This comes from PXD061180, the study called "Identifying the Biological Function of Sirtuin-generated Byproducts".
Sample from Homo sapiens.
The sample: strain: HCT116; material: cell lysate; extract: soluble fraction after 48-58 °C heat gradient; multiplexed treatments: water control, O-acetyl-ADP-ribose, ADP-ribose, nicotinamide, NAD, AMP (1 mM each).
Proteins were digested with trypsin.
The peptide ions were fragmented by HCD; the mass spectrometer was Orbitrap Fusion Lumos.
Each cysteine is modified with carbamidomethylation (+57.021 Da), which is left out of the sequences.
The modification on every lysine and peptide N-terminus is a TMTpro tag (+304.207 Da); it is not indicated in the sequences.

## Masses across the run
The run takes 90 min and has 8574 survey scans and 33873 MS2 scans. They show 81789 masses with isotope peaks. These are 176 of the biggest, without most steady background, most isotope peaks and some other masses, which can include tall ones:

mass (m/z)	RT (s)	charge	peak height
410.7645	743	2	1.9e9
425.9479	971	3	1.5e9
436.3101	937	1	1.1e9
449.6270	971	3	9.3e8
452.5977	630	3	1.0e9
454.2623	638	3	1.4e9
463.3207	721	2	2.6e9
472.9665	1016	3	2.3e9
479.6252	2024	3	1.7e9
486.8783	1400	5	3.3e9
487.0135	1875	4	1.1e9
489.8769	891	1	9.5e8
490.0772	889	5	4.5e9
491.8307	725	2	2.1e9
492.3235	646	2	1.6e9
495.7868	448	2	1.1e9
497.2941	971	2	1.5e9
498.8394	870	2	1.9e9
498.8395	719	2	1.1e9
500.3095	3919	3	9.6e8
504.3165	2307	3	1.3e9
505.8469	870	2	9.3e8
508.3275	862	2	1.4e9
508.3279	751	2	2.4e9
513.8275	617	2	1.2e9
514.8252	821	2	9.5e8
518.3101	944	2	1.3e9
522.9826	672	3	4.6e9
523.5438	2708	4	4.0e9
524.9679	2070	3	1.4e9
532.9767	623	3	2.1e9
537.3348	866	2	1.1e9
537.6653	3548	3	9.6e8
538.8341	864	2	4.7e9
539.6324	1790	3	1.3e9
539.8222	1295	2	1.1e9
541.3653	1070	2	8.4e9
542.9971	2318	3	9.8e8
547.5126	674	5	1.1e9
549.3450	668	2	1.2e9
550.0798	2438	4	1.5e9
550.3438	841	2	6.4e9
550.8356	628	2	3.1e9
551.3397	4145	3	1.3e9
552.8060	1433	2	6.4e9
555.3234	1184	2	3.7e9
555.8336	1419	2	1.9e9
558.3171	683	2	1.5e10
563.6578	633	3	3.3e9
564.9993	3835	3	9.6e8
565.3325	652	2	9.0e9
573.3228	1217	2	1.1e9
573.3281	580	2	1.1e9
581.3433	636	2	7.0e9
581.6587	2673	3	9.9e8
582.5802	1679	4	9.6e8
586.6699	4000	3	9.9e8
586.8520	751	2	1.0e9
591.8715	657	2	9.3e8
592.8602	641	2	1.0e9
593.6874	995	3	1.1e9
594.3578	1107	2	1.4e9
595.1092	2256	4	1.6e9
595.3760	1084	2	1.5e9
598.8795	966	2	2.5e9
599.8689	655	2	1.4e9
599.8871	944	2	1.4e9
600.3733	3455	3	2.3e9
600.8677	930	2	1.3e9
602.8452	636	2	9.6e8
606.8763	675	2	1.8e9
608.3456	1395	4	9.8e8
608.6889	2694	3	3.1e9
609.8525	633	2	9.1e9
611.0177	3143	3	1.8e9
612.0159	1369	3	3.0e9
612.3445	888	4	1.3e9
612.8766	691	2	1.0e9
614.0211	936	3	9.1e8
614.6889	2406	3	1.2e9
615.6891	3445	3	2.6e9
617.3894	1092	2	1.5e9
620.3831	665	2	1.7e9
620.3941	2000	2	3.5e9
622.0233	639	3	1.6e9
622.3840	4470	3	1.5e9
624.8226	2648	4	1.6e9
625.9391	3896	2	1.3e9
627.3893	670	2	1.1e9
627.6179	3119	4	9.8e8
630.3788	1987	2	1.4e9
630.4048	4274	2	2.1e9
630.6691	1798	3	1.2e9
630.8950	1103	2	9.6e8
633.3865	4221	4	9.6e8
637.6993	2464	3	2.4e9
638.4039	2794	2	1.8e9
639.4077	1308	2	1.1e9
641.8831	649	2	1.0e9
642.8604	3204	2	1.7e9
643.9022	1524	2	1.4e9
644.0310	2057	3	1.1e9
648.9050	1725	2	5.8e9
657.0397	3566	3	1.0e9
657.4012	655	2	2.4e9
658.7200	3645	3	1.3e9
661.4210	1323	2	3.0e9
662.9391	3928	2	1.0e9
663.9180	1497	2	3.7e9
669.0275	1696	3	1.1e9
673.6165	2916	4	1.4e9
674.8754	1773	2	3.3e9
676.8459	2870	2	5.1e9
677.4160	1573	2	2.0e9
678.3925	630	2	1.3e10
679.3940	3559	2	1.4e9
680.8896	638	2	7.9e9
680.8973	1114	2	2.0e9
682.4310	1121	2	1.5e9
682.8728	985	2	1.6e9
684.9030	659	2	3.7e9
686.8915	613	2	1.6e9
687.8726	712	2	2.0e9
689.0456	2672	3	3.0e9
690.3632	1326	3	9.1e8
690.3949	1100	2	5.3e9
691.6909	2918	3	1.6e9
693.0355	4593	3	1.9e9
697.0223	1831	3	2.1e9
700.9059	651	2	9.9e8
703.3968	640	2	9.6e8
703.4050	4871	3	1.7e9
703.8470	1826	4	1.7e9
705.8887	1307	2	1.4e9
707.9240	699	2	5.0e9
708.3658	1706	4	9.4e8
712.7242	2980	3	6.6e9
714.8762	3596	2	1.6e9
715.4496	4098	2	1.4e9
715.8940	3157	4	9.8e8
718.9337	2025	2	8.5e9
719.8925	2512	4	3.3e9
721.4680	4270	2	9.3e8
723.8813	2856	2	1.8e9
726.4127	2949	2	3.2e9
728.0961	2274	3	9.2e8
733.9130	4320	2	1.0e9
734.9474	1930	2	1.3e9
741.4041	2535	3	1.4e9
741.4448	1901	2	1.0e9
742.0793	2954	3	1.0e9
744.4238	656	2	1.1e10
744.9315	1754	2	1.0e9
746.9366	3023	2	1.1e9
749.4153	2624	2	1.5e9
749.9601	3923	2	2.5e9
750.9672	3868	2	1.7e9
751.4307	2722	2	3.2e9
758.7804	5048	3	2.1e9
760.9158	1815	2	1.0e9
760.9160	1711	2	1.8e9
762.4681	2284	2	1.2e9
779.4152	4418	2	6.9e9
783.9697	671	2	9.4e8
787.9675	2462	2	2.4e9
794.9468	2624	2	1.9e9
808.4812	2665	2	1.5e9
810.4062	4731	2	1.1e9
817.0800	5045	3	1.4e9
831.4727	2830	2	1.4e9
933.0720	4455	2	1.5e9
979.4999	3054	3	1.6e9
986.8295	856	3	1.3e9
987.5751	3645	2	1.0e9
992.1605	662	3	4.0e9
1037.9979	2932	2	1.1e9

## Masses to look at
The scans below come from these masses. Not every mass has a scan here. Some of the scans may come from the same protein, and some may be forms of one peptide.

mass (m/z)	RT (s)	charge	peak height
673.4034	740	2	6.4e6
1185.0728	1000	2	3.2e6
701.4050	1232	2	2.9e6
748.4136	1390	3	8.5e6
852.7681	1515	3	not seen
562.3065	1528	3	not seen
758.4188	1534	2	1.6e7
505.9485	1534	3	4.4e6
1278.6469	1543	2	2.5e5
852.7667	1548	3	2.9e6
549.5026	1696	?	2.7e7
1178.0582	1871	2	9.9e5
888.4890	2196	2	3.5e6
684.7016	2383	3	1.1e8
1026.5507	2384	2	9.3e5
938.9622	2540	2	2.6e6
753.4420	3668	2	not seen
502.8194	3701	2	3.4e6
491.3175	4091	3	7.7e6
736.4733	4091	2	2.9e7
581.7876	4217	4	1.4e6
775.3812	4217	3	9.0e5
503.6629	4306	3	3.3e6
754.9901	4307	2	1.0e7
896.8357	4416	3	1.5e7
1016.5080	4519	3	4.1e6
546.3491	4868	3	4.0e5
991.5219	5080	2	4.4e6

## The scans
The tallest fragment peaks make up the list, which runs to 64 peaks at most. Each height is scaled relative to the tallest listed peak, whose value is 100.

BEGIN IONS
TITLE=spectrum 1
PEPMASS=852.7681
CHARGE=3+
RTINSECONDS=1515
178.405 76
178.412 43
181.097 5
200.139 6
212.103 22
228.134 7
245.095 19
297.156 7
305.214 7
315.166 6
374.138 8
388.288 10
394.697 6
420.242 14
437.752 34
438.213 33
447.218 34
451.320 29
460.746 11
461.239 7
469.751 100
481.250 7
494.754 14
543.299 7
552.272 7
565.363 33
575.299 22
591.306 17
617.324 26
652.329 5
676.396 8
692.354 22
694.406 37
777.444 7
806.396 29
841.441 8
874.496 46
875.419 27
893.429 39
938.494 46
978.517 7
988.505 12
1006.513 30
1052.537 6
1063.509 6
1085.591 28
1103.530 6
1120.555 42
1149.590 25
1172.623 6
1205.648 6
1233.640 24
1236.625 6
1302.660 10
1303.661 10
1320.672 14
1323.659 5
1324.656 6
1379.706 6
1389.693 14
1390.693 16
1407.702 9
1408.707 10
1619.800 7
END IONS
What each peak is: 451.320: y1, 565.363: y2, 694.406: y3, 841.441: y4, 938.494: y5, 469.751: y5++, 1052.537: y6, 1149.590: y7, 575.299: y7++, 1236.625: y8, 1323.659: y9, 420.242: b1, 591.306: b3, 692.354: b4, 806.396: b5, 893.429: b6, 1006.513: b7, 1120.555: b8, 1233.640: b9, 1320.672: b10, 1407.702: b11, 676.396: y3-H2O, 777.444: y4-CH4SO, 874.496: y5-CH4SO, 437.752: y5-CH4SO++, 460.746: y5-H2O++, 461.239: y5-NH3++, 1085.591: y7-CH4SO, 543.299: y7-CH4SO++, 1172.623: y8-CH4SO, 875.419: b6-H2O, 988.505: b7-H2O, 1103.530: b8-NH3, 1302.660: b10-H2O, 1389.693: b11-H2O, 978.517: a7, 1205.648: a9, 1379.706: a11, 200.139: internal LN-CO, 212.103: internal PN, 228.134: internal LN, 245.095: internal PM[+15.9949], 297.156: internal NSL-H2O, 315.166: internal NSL, 374.138: internal PM[+15.9949]E, 305.214: whole tag, 1303.661: b10-H2O isotope, 1324.656: y9 isotope, 1390.693: b11-H2O isotope, 1408.707: b11 isotope
Best match: N[+0.9840]GNTNSLNLSSPNPM[+15.9949]ENK - 98%

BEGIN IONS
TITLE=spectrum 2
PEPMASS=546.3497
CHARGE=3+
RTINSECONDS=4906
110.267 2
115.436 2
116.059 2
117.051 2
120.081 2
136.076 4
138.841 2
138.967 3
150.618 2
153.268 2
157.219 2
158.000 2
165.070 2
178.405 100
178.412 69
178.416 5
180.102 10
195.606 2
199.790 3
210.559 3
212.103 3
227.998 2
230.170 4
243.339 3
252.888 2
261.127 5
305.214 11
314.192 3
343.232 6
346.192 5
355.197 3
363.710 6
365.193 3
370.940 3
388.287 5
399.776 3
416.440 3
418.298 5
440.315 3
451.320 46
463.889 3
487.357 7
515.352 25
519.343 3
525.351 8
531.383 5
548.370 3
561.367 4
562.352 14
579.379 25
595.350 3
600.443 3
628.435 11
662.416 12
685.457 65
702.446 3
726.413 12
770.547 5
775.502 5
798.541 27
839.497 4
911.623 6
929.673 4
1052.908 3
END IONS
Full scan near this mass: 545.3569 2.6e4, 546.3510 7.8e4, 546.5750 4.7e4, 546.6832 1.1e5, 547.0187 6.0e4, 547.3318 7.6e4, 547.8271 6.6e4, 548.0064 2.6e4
What each peak is: 451.320: y1, 579.379: y2, 726.413: y3, 363.710: y3++, 839.497: y4, 515.352: b2, 628.435: b3, 685.457: b4, 798.541: b5, 911.623: b6, 561.367: y2-H2O, 562.352: y2-NH3, 662.416: y3-CH4SO, 355.197: y3-NH3++, 775.502: y4-CH4SO, 487.357: a2, 600.443: a3, 770.547: a5, 261.127: internal LM[+15.9949], 305.214: whole tag
Best match: PIIGILM[+15.9949]QK - 99%

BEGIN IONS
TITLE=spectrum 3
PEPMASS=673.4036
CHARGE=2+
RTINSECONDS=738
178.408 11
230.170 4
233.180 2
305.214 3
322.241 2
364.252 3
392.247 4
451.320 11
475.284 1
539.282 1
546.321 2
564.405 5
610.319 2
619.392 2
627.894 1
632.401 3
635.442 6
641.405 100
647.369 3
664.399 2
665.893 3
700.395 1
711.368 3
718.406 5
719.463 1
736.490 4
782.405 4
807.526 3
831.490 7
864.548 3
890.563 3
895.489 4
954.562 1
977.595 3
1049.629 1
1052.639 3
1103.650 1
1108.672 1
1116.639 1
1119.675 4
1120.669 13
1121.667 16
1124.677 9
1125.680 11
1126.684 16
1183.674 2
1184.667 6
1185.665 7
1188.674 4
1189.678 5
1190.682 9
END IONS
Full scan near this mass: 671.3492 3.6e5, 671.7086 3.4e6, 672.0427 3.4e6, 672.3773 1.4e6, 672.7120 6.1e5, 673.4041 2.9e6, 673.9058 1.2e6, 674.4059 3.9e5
What each peak is: 451.320: y1, 564.405: y2, 635.442: y3, 736.490: y4, 807.526: y5, 954.562: y6, 392.247: b1, 539.282: b2, 610.319: b3, 711.368: b4, 782.405: b5, 895.489: b6, 719.463: y4-NH3, 890.563: y6-CH4SO, 475.284: b2-CH4SO, 546.321: b3-CH4SO, 647.369: b4-CH4SO, 718.406: b5-CH4SO, 831.490: b6-CH4SO, 364.252: a1, 641.405: p-CH4SO++, 664.399: p-H2O++, 305.214: whole tag
Best match: SM[+15.9949]ATAIK - 99%

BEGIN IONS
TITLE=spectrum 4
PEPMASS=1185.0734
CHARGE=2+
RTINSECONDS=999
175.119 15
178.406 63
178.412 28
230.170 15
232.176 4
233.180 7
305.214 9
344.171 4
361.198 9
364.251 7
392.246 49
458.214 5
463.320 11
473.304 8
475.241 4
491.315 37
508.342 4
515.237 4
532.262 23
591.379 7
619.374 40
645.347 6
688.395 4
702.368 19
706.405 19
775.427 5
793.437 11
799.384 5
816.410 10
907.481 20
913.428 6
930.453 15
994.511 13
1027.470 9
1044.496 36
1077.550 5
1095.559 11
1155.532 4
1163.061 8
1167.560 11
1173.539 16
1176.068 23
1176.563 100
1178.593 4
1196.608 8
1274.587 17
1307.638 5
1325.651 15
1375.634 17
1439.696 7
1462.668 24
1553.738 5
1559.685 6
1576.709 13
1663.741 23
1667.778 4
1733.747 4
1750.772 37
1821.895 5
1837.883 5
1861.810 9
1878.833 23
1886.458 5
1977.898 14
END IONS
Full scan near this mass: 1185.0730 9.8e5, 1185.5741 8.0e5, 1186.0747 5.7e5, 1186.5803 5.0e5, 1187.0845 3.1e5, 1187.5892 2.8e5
What each peak is: 175.119: y1, 361.198: y2, 475.241: y3, 532.262: y4, 645.347: y5, 702.368: y6, 816.410: y7, 930.453: y8, 1044.496: y9, 1173.539: y10, 1274.587: y11, 1375.634: y12, 1462.668: y13, 1576.709: y14, 1663.741: y15, 1750.772: y16, 1878.833: y17, 1977.898: y18, 392.246: b1, 491.315: b2, 619.374: b3, 706.405: b4, 793.437: b5, 907.481: b6, 994.511: b7, 1095.559: b8, 1196.608: b9, 1325.651: b10, 1439.696: b11, 1553.738: b12, 1667.778: b13, 1837.883: b15, 344.171: y2-NH3, 458.214: y3-NH3, 515.237: y4-NH3, 799.384: y7-NH3, 913.428: y8-NH3, 1027.470: y9-NH3, 1155.532: y10-H2O, 1559.685: y14-NH3, 1733.747: y16-NH3, 1861.810: y17-NH3, 473.304: b2-H2O, 688.395: b4-H2O, 775.427: b5-H2O, 1077.550: b8-H2O, 1178.593: b9-H2O, 1307.638: b10-H2O, 364.251: a1, 463.320: a2, 591.379: a3, 1176.068: p-H2O++, 1176.563: p-NH3++, 305.214: whole tag
Best match: SVQSSNSTTENNNGLGNWR - 99%

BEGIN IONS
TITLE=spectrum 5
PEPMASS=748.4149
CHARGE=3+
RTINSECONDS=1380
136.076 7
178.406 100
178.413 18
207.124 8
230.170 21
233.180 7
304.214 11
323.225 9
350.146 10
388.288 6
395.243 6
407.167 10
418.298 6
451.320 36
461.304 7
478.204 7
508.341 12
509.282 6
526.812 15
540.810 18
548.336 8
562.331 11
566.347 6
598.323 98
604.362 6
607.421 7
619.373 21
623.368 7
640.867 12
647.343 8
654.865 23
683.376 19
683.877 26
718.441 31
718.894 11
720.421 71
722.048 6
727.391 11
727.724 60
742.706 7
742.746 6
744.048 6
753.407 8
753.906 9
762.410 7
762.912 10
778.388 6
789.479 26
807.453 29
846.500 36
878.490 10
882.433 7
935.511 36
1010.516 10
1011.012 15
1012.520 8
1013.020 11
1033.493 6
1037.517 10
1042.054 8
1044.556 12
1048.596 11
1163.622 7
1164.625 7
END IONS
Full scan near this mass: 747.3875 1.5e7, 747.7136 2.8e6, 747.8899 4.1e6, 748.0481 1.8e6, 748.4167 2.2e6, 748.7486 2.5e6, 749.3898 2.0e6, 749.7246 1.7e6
What each peak is: 451.320: y1, 566.347: y2, 623.368: y3, 720.421: y4, 807.453: y5, 878.490: y6, 935.511: y7, 1048.596: y8, 1163.622: y9, 461.304: b2, 548.336: b3, 619.373: b4, 718.441: b5, 789.479: b6, 846.500: b7, 540.810: b9++, 598.323: b10++, 654.865: b11++, 683.376: b12++, 718.894: b13++, 762.410: b14++, 753.407: b14-H2O++, 350.146: internal PHD, 407.167: internal GPHD, 683.877: b12++ isotope, 753.906: b14-H2O++ isotope, 762.912: b14++ isotope, 1164.625: y9 isotope
Best match: GVSAVAGPHDIGASPGDK - 99%

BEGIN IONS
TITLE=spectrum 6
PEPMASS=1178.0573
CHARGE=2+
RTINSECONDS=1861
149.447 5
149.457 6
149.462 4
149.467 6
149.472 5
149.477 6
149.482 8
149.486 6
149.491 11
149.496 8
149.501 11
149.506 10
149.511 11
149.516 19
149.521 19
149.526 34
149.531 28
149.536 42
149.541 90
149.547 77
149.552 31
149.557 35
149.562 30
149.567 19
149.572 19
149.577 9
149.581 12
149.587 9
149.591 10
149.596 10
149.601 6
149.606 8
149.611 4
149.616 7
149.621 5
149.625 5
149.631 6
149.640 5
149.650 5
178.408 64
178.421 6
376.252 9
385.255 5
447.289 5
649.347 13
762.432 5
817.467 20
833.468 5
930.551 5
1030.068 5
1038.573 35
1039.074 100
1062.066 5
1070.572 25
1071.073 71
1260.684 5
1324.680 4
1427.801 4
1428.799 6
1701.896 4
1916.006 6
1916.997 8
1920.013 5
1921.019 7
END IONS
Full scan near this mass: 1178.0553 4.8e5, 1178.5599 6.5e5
What each peak is: nothing assigned
Best match: unknown

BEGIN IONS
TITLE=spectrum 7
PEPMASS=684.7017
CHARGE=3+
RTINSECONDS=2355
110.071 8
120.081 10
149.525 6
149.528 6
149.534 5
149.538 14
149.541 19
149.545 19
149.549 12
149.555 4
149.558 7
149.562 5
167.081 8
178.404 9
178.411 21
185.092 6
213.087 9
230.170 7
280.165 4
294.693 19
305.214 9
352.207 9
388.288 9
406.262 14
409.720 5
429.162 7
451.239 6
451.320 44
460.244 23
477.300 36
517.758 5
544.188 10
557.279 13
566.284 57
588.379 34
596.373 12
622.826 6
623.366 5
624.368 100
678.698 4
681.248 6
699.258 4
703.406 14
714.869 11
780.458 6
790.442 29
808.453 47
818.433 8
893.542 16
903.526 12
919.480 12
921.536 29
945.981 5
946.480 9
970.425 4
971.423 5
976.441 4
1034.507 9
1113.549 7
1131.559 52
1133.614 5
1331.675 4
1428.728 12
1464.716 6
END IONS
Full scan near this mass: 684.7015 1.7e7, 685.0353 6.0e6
What each peak is: 451.320: y1, 588.379: y2, 294.693: y2++, 703.406: y3, 352.207: y3++, 818.433: y4, 409.720: y4++, 919.480: y5, 460.244: y5++, 1034.507: y6, 517.758: y6++, 1131.559: y7, 566.284: y7++, 622.826: y8++, 1331.675: y9, 1428.728: y10, 714.869: y10++, 406.262: b1, 477.300: b2, 624.368: b3, 808.453: b5, 921.536: b6, 1133.614: b8, 1464.716: b11, 451.239: y5-H2O++, 1113.549: y7-H2O, 557.279: y7-H2O++, 790.442: b5-H2O, 903.526: b6-H2O, 596.373: a3, 780.458: a5, 893.542: a6, 678.698: p-H2O+++, 167.081: internal PS-H2O, 185.092: internal PS, 213.087: internal PD, 429.162: internal PDTD, 544.188: internal PDTDD, 681.248: internal PDTDDH, 110.071: immonium H, 120.081: immonium F, 305.214: whole tag
Best match: TAFPSLPDTDDHK - 99%

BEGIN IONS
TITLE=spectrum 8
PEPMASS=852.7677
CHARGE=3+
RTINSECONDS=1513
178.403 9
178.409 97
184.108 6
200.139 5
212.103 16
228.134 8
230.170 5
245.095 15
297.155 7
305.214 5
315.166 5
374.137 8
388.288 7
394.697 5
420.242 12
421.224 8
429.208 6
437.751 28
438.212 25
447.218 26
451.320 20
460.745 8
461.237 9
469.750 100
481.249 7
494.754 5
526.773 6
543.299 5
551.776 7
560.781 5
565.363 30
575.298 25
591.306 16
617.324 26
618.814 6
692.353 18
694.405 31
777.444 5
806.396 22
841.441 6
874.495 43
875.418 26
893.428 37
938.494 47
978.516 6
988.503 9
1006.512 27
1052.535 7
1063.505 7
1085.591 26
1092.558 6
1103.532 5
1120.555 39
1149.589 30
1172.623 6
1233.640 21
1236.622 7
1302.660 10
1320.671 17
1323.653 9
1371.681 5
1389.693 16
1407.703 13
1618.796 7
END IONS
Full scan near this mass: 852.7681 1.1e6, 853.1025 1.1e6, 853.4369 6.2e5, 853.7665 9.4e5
Same precursor as scan 1 and at about the same time. Shared peaks include scan 1's y4, y5, y5++, y6, y7, y7++, y8 and y9.
What each peak is: 451.320: y1, 565.363: y2, 694.405: y3, 841.441: y4, 421.224: y4++, 938.494: y5, 469.750: y5++, 1052.535: y6, 526.773: y6++, 1149.589: y7, 575.298: y7++, 1236.622: y8, 618.814: y8++, 1323.653: y9, 420.242: b1, 591.306: b3, 692.353: b4, 806.396: b5, 893.428: b6, 1006.512: b7, 1120.555: b8, 1233.640: b9, 1320.671: b10, 1407.703: b11, 1618.796: b13, 777.444: y4-CH4SO, 874.495: y5-CH4SO, 437.751: y5-CH4SO++, 460.745: y5-H2O++, 461.237: y5-NH3++, 1085.591: y7-CH4SO, 543.299: y7-CH4SO++, 1172.623: y8-CH4SO, 875.418: b6-H2O, 988.503: b7-H2O, 1103.532: b8-NH3, 1302.660: b10-H2O, 1389.693: b11-H2O, 978.516: a7, 1092.558: a8, 184.108: internal PN-CO, 200.139: internal LN-CO, 212.103: internal PN, 228.134: internal LN, 245.095: internal PM[+15.9949], 297.155: internal NSL-H2O, 315.166: internal NSL, 374.137: internal PM[+15.9949]E, 429.208: internal NSLN, 305.214: whole tag
Best match: N[+0.9840]GNTNSLNLSSPNPM[+15.9949]ENK - 99%

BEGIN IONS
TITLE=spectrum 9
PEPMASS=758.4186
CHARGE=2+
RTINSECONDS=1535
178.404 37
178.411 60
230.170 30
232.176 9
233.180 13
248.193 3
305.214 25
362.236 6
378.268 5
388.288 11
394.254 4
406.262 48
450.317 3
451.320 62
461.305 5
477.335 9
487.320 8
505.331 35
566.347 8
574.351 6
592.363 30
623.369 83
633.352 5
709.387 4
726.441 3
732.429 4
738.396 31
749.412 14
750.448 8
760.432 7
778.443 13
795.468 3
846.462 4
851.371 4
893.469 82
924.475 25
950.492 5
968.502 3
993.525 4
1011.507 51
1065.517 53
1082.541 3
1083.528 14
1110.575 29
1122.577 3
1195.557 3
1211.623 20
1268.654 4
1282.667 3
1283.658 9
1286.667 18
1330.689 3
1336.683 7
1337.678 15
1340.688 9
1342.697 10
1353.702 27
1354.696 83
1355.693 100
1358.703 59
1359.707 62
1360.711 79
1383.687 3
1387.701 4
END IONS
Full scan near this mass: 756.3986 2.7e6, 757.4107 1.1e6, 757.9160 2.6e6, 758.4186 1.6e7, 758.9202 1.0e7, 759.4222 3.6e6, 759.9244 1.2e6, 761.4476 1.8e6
What each peak is: 451.320: y1, 566.347: y2, 623.369: y3, 738.396: y4, 924.475: y5, 1011.507: y6, 1110.575: y7, 406.262: b1, 505.331: b2, 592.363: b3, 778.443: b4, 893.469: b5, 950.492: b6, 1065.517: b7, 487.320: b2-H2O, 574.351: b3-H2O, 760.432: b4-H2O, 378.268: a1, 477.335: a2, 750.448: a4, 749.412: p-H2O++, 305.214: whole tag
Best match: TVSWDGDK - 99%

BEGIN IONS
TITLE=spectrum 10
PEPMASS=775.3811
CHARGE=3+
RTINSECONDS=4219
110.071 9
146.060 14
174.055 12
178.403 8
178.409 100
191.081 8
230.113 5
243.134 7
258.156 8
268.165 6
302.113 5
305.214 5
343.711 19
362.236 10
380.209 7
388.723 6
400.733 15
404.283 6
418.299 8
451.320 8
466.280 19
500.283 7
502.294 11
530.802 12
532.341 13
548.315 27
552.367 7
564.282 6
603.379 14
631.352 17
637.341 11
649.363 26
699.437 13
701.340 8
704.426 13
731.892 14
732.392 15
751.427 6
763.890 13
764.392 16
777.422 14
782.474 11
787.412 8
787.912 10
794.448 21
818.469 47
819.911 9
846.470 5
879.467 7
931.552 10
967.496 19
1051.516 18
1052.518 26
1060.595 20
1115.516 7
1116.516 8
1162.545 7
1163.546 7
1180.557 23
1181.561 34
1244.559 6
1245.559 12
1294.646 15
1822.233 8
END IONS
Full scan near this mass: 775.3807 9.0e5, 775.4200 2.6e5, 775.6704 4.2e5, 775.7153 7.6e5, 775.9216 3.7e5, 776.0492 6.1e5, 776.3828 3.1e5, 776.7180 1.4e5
What each peak is: 564.282: y4, 701.340: y5, 1115.516: y9, 1244.559: y10, 362.236: b1, 548.315: b2, 649.363: b3, 777.422: b4, 967.496: b5, 258.156: y2-CH4SO, 500.283: y4-CH4SO, 637.341: y5-CH4SO, 879.467: y7-CH4SO, 1051.516: y9-CH4SO, 1180.557: y10-CH4SO, 631.352: b3-H2O, 110.071: immonium H, 305.214: whole tag, 1116.516: y9 isotope, 1181.561: y10-CH4SO isotope
Best match: GWTQW[+3.9949]IEGDELHLEM[+15.9949]R - 90%

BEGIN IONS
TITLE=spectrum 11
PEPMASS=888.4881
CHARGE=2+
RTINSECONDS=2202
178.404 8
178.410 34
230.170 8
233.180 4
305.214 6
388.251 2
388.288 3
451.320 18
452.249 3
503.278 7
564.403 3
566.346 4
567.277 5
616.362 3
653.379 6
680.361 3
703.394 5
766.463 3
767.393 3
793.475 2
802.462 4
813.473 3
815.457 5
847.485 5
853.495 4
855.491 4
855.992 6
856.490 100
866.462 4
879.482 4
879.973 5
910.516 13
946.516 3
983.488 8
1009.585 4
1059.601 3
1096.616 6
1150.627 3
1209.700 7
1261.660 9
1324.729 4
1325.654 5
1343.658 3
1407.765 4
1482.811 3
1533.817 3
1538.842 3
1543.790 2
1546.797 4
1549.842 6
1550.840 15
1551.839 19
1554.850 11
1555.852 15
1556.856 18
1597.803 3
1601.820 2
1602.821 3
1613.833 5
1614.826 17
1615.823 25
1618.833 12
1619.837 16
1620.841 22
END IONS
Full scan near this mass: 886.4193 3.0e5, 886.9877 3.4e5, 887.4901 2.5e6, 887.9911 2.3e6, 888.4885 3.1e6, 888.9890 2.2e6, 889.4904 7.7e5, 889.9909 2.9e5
What each peak is: 451.320: y1, 566.346: y2, 653.379: y3, 766.463: y4, 853.495: y5, 910.516: y6, 1009.585: y7, 1096.616: y8, 1209.700: y9, 1324.729: y10, 452.249: b1, 567.277: b2, 680.361: b3, 767.393: b4, 866.462: b5, 1325.654: b10, 503.278: b2-CH4SO, 616.362: b3-CH4SO, 703.394: b4-CH4SO, 802.462: b5-CH4SO, 946.516: b7-CH4SO, 1059.601: b8-CH4SO, 1261.660: b10-CH4SO, 856.490: p-CH4SO++, 879.482: p-H2O++, 879.973: p-NH3++, 305.214: whole tag
Best match: M[+15.9949]DLSVGSLSDK - 99%

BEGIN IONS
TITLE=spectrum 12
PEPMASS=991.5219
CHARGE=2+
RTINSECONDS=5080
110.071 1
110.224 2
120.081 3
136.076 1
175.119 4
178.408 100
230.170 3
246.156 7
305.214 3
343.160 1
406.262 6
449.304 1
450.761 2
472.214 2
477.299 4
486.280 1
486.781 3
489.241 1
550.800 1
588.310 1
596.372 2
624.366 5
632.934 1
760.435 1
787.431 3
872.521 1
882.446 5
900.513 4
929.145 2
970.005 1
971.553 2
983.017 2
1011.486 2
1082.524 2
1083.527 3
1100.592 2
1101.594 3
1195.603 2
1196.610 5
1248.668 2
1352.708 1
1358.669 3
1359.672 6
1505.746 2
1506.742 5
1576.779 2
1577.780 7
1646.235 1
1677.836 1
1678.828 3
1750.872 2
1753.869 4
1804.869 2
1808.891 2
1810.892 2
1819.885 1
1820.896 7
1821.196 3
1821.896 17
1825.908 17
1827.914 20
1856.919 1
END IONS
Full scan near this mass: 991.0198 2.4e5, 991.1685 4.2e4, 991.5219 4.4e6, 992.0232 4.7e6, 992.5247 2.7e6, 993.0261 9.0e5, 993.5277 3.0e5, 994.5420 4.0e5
What each peak is: 175.119: y1, 246.156: y2, 489.241: y4, 588.310: y5, 882.446: y7, 1011.486: y8, 1082.524: y9, 1195.603: y10, 1358.669: y11, 1505.746: y12, 1576.779: y13, 406.262: b1, 477.299: b2, 624.366: b3, 787.431: b4, 900.513: b5, 971.553: b6, 1100.592: b7, 472.214: y4-NH3, 449.304: a2, 596.372: a3, 872.521: a5, 343.160: internal VNE, 120.081: immonium F, 136.076: immonium Y, 305.214: whole tag
Best match: TAFYLAEFFVNEAR - 99%

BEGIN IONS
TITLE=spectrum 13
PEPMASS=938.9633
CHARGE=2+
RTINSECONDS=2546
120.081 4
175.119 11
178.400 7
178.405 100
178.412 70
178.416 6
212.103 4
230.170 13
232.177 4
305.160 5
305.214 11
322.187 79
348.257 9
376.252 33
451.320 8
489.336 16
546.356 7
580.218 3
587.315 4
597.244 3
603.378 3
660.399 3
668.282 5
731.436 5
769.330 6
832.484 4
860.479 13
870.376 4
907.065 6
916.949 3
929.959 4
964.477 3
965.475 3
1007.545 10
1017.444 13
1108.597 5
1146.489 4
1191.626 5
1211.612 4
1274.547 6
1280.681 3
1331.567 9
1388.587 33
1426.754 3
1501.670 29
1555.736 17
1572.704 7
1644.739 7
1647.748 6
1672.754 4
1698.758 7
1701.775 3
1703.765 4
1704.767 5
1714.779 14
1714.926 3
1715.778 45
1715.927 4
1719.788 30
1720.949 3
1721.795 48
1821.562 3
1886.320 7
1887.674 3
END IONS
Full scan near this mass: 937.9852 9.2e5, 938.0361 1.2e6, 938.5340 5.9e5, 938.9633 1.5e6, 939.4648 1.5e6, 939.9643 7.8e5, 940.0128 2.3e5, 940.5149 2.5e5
What each peak is: 175.119: y1, 322.187: y2, 597.244: y4, 668.282: y5, 769.330: y6, 870.376: y7, 1017.444: y8, 1146.489: y9, 1274.547: y11, 1331.567: y12, 1388.587: y13, 1501.670: y14, 376.252: b1, 489.336: b2, 546.356: b3, 603.378: b4, 660.399: b5, 731.436: b6, 860.479: b7, 1007.545: b8, 1108.597: b9, 1280.681: b11, 1555.736: b13, 305.160: y2-NH3, 580.218: y4-NH3, 1191.626: b10-H2O, 348.257: a1, 832.484: a7, 929.959: p-H2O++, 120.081: immonium F, 305.214: whole tag
Best match: ALGGGAEFTTACDFR - 99%

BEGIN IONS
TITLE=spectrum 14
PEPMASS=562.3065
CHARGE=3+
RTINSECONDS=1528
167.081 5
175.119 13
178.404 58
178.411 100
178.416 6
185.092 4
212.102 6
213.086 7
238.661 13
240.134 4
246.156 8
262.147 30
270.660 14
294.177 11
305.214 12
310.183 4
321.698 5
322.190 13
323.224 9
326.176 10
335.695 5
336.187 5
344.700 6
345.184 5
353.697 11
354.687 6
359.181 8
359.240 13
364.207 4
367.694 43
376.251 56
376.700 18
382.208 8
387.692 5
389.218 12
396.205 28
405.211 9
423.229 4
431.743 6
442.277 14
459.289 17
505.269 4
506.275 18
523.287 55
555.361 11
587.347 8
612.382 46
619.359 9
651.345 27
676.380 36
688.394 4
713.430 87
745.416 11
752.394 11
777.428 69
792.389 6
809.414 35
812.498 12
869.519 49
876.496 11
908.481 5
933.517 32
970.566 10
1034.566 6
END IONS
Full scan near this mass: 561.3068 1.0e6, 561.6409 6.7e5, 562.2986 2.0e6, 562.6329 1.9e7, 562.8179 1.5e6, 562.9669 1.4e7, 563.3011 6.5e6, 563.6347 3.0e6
What each peak is: 175.119: y1, 246.156: y2, 359.240: y3, 506.275: y4, 619.359: y5, 310.183: y5++, 676.380: y6, 777.428: y7, 389.218: y7++, 876.496: y8, 933.517: y9, 1034.566: y10, 376.251: b1, 523.287: b2, 651.345: b3, 752.394: b4, 809.414: b5, 908.481: b6, 442.277: y4-CH4SO, 555.361: y5-CH4SO, 612.382: y6-CH4SO, 713.430: y7-CH4SO, 812.498: y8-CH4SO, 869.519: y9-CH4SO, 970.566: y10-CH4SO, 459.289: b2-CH4SO, 587.347: b3-CH4SO, 688.394: b4-CH4SO, 745.416: b5-CH4SO, 792.389: b5-NH3, 305.214: whole tag
Best match: AM[+15.9949]QTGVTGIM[+15.9949]IAR - 99%

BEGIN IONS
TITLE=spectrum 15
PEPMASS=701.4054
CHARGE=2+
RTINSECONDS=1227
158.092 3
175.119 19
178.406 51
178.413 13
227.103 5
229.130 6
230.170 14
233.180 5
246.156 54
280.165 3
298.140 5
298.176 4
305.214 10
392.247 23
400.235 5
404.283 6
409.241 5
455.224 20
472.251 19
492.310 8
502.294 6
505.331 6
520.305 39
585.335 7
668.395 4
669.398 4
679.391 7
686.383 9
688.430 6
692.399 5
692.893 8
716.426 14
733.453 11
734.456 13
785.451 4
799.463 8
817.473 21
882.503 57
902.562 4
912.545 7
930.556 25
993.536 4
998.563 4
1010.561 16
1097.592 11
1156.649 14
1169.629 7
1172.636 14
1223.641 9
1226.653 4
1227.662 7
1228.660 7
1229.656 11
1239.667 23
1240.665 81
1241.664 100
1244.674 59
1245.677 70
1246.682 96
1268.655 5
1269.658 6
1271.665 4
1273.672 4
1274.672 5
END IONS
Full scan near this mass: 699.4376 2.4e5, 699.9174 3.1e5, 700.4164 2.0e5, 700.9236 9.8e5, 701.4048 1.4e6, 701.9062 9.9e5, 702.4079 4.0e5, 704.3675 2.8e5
What each peak is: 175.119: y1, 246.156: y2, 472.251: y4, 585.335: y5, 686.383: y6, 785.451: y7, 882.503: y8, 1010.561: y9, 392.247: b1, 520.305: b2, 716.426: b4, 817.473: b5, 930.556: b6, 1156.649: b8, 158.092: y1-NH3, 229.130: y2-NH3, 455.224: y4-NH3, 993.536: y9-NH3, 502.294: b2-H2O, 799.463: b5-H2O, 912.545: b6-H2O, 492.310: a2, 688.430: a4, 902.562: a6, 692.399: p-H2O++, 692.893: p-NH3++, 280.165: internal PVT-H2O, 298.140: internal PEA, 298.176: internal PVT, 305.214: whole tag
Best match: SQPVTLPEAR - 99%

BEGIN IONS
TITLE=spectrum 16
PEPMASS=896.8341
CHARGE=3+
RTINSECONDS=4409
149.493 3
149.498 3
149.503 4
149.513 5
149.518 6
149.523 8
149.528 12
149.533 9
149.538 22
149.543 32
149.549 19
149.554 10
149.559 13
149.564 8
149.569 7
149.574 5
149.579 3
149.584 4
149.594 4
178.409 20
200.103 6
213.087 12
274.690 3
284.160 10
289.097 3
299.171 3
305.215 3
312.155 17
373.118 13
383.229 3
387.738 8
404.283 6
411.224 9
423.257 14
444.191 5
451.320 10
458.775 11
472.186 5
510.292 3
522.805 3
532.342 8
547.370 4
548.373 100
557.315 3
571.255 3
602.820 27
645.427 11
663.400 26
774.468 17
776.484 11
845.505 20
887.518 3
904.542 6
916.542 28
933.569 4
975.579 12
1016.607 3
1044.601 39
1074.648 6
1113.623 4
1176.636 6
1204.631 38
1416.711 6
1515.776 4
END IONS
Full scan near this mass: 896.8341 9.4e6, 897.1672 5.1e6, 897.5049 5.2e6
What each peak is: 451.320: y1, 548.373: y2, 274.690: y2++, 663.400: y3, 776.484: y4, 904.542: y5, 975.579: y6, 1074.648: y7, 404.283: b1, 532.342: b2, 645.427: b3, 774.468: b4, 845.505: b5, 916.542: b6, 1044.601: b7, 1204.631: b8, 1416.711: b10, 1515.776: b11, 887.518: y5-NH3, 1016.607: a7, 1176.636: a8, 200.103: internal AQ, 213.087: internal PD, 289.097: internal QC, 299.171: internal VAQ, 312.155: internal PDV, 373.118: internal CPD, 411.224: internal PDVV, 472.186: internal CPDV, 510.292: internal PDVVV, 305.215: whole tag
Best match: VQIEAAQCPDVVVAQIDPK - 99%

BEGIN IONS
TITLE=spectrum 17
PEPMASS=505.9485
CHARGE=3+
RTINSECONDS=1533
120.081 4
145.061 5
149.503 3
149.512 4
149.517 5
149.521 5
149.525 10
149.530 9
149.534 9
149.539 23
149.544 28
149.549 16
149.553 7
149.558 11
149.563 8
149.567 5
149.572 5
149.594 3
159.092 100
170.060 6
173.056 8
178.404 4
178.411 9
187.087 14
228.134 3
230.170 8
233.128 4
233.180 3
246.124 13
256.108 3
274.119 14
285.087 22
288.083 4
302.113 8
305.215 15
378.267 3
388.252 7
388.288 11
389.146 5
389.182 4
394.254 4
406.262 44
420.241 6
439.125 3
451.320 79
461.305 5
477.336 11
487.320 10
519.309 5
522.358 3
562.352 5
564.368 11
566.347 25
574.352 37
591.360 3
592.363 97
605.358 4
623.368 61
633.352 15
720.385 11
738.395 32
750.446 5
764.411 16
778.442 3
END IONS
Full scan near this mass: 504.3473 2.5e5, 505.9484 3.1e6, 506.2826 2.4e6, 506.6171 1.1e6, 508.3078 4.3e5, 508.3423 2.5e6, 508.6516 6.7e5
The same neutral mass as scan 9, at another charge and at about the same time. Shared peaks include that scan's b1, b3, b4, y1, y2, y3 and y4.
What each peak is: 451.320: y1, 566.347: y2, 623.368: y3, 738.395: y4, 406.262: b1, 592.363: b3, 778.442: b4, 605.358: y3-H2O, 720.385: y4-H2O, 487.320: b2-H2O, 574.352: b3-H2O, 378.267: a1, 477.336: a2, 564.368: a3, 750.446: a4, 145.061: internal DG-CO, 173.056: internal DG, 246.124: internal SW-CO, 256.108: internal SW-H2O, 274.119: internal SW, 288.083: internal DGD, 302.113: internal WD, 389.146: internal SWD, 159.092: immonium W, 305.215: whole tag
Best match: TVSWDGDK - 99%

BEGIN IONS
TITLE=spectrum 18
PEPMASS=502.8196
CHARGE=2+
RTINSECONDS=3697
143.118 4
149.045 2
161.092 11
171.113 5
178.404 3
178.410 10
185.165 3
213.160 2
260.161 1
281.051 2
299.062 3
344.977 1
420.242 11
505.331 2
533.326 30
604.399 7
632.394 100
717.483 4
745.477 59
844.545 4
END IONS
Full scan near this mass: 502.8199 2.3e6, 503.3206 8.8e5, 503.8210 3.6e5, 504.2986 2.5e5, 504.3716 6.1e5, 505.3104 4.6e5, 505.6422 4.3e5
What each peak is: 161.092: y2, 260.161: y3, 420.242: b1, 533.326: b2, 632.394: b3, 745.477: b4, 844.545: b5, 505.331: a2, 604.399: a3, 717.483: a4, 143.118: internal VA-CO, 171.113: internal VA, 185.165: internal LV-CO, 213.160: internal LV
Best match: DLVIVAA - 98%

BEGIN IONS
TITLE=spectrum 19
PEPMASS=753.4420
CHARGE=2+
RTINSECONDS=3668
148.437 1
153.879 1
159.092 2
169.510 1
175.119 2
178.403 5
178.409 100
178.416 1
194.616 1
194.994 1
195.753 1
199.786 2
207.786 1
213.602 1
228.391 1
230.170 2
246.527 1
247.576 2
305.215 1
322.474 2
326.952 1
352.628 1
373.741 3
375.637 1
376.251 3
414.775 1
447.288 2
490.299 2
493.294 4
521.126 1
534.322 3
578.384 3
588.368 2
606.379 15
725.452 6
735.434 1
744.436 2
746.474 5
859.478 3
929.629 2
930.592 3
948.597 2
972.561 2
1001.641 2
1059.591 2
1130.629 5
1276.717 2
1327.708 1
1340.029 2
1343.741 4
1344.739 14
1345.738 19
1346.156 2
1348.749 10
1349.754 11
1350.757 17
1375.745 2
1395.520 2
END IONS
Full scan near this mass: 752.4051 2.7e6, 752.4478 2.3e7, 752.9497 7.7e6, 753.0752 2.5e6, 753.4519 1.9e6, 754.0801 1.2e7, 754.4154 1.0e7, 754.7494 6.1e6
What each peak is: 175.119: y1, 859.478: y8, 972.561: y9, 1059.591: y10, 1130.629: y11, 376.251: b1, 447.288: b2, 534.322: b3, 746.474: b5, 930.592: b7, 744.436: p-H2O++, 159.092: immonium W, 305.215: whole tag
Best match: AASIVLAAGWSR - 90%

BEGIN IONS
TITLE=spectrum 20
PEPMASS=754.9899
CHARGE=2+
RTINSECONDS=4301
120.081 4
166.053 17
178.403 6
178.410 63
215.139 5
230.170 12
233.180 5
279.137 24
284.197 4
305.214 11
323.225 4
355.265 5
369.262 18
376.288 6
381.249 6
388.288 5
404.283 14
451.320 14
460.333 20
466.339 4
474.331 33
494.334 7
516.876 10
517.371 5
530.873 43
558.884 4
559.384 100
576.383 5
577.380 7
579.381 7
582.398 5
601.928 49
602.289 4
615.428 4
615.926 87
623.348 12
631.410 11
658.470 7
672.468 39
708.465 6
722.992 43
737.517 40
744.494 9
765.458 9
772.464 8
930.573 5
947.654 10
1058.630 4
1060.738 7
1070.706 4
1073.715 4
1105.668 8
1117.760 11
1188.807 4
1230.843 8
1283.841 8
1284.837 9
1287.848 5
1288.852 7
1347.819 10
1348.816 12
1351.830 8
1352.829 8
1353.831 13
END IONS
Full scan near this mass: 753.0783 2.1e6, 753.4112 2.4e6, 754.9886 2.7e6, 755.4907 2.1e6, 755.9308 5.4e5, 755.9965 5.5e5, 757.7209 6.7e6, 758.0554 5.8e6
What each peak is: 166.053: y1, 279.137: y2, 772.464: y7, 737.517: b1, 947.654: b3, 1060.738: b4, 530.873: b4++, 1117.760: b5, 559.384: b5++, 1230.843: b6, 615.926: b6++, 672.468: b7++, 215.139: y2-CH4SO, 708.465: y7-CH4SO, 722.992: p-CH4SO++, 284.197: internal IIG, 381.249: internal PIIG, 494.334: internal PIIGI, 305.214: whole tag
Best match: KPIIGILM[+15.9949] - 99%

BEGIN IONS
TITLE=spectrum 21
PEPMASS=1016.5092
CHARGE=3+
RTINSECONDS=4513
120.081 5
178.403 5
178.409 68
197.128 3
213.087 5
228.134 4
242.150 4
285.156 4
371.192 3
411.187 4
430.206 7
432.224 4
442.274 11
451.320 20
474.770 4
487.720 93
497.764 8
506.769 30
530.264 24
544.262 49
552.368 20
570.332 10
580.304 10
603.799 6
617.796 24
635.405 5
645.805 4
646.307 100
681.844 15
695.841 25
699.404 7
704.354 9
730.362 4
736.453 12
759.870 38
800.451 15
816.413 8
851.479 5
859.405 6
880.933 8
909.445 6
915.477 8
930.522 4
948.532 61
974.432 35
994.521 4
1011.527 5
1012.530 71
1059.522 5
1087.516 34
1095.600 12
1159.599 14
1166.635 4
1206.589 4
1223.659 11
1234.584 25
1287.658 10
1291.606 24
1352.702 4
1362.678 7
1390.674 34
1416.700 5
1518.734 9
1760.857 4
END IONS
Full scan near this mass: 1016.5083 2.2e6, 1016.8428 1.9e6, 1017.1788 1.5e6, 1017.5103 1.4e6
What each peak is: 451.320: y1, 552.368: y2, 699.404: y3, 800.451: y4, 915.477: y5, 1012.530: y6, 506.769: y6++, 1159.599: y7, 580.304: y7++, 1287.658: y9, 1416.700: y10, 442.274: b1, 570.332: b2, 730.362: b3, 859.405: b4, 430.206: b4++, 974.432: b5, 487.720: b5++, 1087.516: b6, 544.262: b6++, 1234.584: b7, 617.796: b7++, 1291.606: b8, 646.307: b8++, 1390.674: b9, 695.841: b9++, 1518.734: b10, 759.870: b10++, 816.413: b11++, 1760.857: b12, 880.933: b12++, 909.445: b13++, 635.405: y3-CH4SO, 736.453: y4-CH4SO, 851.479: y5-CH4SO, 948.532: y6-CH4SO, 994.521: y6-H2O, 474.770: y6-CH4SO++, 497.764: y6-H2O++, 1095.600: y7-CH4SO, 1166.635: y8-CH4SO, 1223.659: y9-CH4SO, 1352.702: y10-CH4SO, 1059.522: a6, 1206.589: a7, 1362.678: a9, 213.087: internal PD, 228.134: internal VQ, 242.150: internal QL, 285.156: internal GVQ, 371.192: internal QLE, 432.224: internal FGVQ, 120.081: immonium F
Best match: HQCEDIFGVQLEGAFPDTM[+15.9949]TK - 99%

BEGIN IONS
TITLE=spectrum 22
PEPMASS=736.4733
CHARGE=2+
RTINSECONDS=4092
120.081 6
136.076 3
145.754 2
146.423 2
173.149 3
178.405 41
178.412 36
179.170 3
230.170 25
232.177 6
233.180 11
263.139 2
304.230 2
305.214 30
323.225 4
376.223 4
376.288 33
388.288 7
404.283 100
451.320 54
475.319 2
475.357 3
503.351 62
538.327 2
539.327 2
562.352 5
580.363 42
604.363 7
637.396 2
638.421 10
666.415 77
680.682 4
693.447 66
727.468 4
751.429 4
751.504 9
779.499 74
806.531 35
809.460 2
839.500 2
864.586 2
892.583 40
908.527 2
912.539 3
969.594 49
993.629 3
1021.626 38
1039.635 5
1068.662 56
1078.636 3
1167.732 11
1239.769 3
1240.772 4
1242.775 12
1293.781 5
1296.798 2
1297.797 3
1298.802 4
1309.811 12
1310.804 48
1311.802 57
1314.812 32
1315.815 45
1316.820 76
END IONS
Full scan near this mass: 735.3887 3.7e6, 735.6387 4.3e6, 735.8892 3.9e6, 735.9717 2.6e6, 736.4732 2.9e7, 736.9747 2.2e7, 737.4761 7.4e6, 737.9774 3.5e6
What each peak is: 451.320: y1, 580.363: y2, 693.447: y3, 806.531: y4, 969.594: y5, 1068.662: y6, 404.283: b1, 503.351: b2, 666.415: b3, 779.499: b4, 892.583: b5, 1021.626: b6, 562.352: y2-H2O, 376.288: a1, 475.357: a2, 638.421: a3, 751.504: a4, 864.586: a5, 993.629: a6, 727.468: p-H2O++, 263.139: internal VY, 376.223: internal VYI, 136.076: immonium Y, 305.214: whole tag
Best match: VVYILEK - 99%

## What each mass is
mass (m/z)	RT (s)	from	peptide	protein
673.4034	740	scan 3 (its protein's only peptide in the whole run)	SM[+15.9949]ATAIK	PROM1 (rests on one peptide)
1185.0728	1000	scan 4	SVQSSNSTTENNNGLGNWR	TNRC6B
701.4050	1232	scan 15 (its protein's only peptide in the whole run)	SQPVTLPEAR	MICAL3 (rests on one peptide)
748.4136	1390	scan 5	GVSAVAGPHDIGASPGDK	DIS3L2
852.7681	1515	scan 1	N[+0.9840]GNTNSLNLSSPNPM[+15.9949]ENK	TNRC6B
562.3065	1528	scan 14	AM[+15.9949]QTGVTGIM[+15.9949]IAR	DUS3L
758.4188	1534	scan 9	TVSWDGDK	RBP1
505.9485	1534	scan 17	TVSWDGDK	RBP1
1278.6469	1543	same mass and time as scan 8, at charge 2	N[+0.9840]GNTNSLNLSSPNPM[+15.9949]ENK	TNRC6B
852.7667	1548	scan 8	N[+0.9840]GNTNSLNLSSPNPM[+15.9949]ENK	TNRC6B
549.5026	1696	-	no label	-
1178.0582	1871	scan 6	no label	-
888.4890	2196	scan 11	M[+15.9949]DLSVGSLSDK	TNRC6B
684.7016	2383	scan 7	TAFPSLPDTDDHK	NUDT19
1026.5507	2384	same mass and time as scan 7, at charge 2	TAFPSLPDTDDHK	NUDT19
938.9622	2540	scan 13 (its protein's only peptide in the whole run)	ALGGGAEFTTACDFR	ECHDC1 (rests on one peptide)
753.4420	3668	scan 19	AASIVLAAGWSR	NUDT19
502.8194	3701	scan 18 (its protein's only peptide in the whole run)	DLVIVAA	OXSR1 (rests on one peptide)
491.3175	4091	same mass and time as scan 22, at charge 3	VVYILEK	DIS3L2
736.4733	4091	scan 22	VVYILEK	DIS3L2
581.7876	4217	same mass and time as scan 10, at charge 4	GWTQW[+3.9949]IEGDELHLEM[+15.9949]R	RBP1
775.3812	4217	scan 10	GWTQW[+3.9949]IEGDELHLEM[+15.9949]R	RBP1
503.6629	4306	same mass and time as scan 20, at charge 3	KPIIGILM[+15.9949]	GGH
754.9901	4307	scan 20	KPIIGILM[+15.9949]	GGH
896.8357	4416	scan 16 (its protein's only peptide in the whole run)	VQIEAAQCPDVVVAQIDPK	GEMIN2 (rests on one peptide)
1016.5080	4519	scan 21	HQCEDIFGVQLEGAFPDTM[+15.9949]TK	DUS3L
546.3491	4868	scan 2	PIIGILM[+15.9949]QK	GGH
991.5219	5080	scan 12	TAFYLAEFFVNEAR	GGH

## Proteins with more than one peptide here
- Scans 1, 4, 8 and 11: 3 peptides of Trinucleotide repeat-containing gene 6B protein (TNRC6B, Q9UPQ9). These scans cover residues 267-285, 375-392 and 1083-1093 of its 1833 residues.
- Scans 2, 12 and 20: 3 peptides of Gamma-glutamyl hydrolase (GGH, Q92820). These scans cover residues 33-42 and 267-280 of its 318 residues.
- Scans 5 and 22: 2 peptides of DIS3-like exonuclease 2 (DIS3L2, Q8IYB7). These scans cover residues 18-35 and 235-241 of its 885 residues.
- Scans 7 and 19: 2 peptides of Acyl-coenzyme A diphosphatase NUDT19 (NUDT19, A8MXV4). These scans cover residues 15-26 and 99-111 of its 375 residues.
- Scans 9, 10 and 17: 2 peptides of Retinol-binding protein 1 (RBP1, P09455). These scans cover residues 86-93 and 106-121 of its 135 residues.
- Scans 14 and 21: 2 peptides of tRNA-dihydrouridine(47) synthase [NAD(P)(+)]-like (DUS3L, Q96G46). These scans cover residues 356-376 and 509-521 of its 650 residues.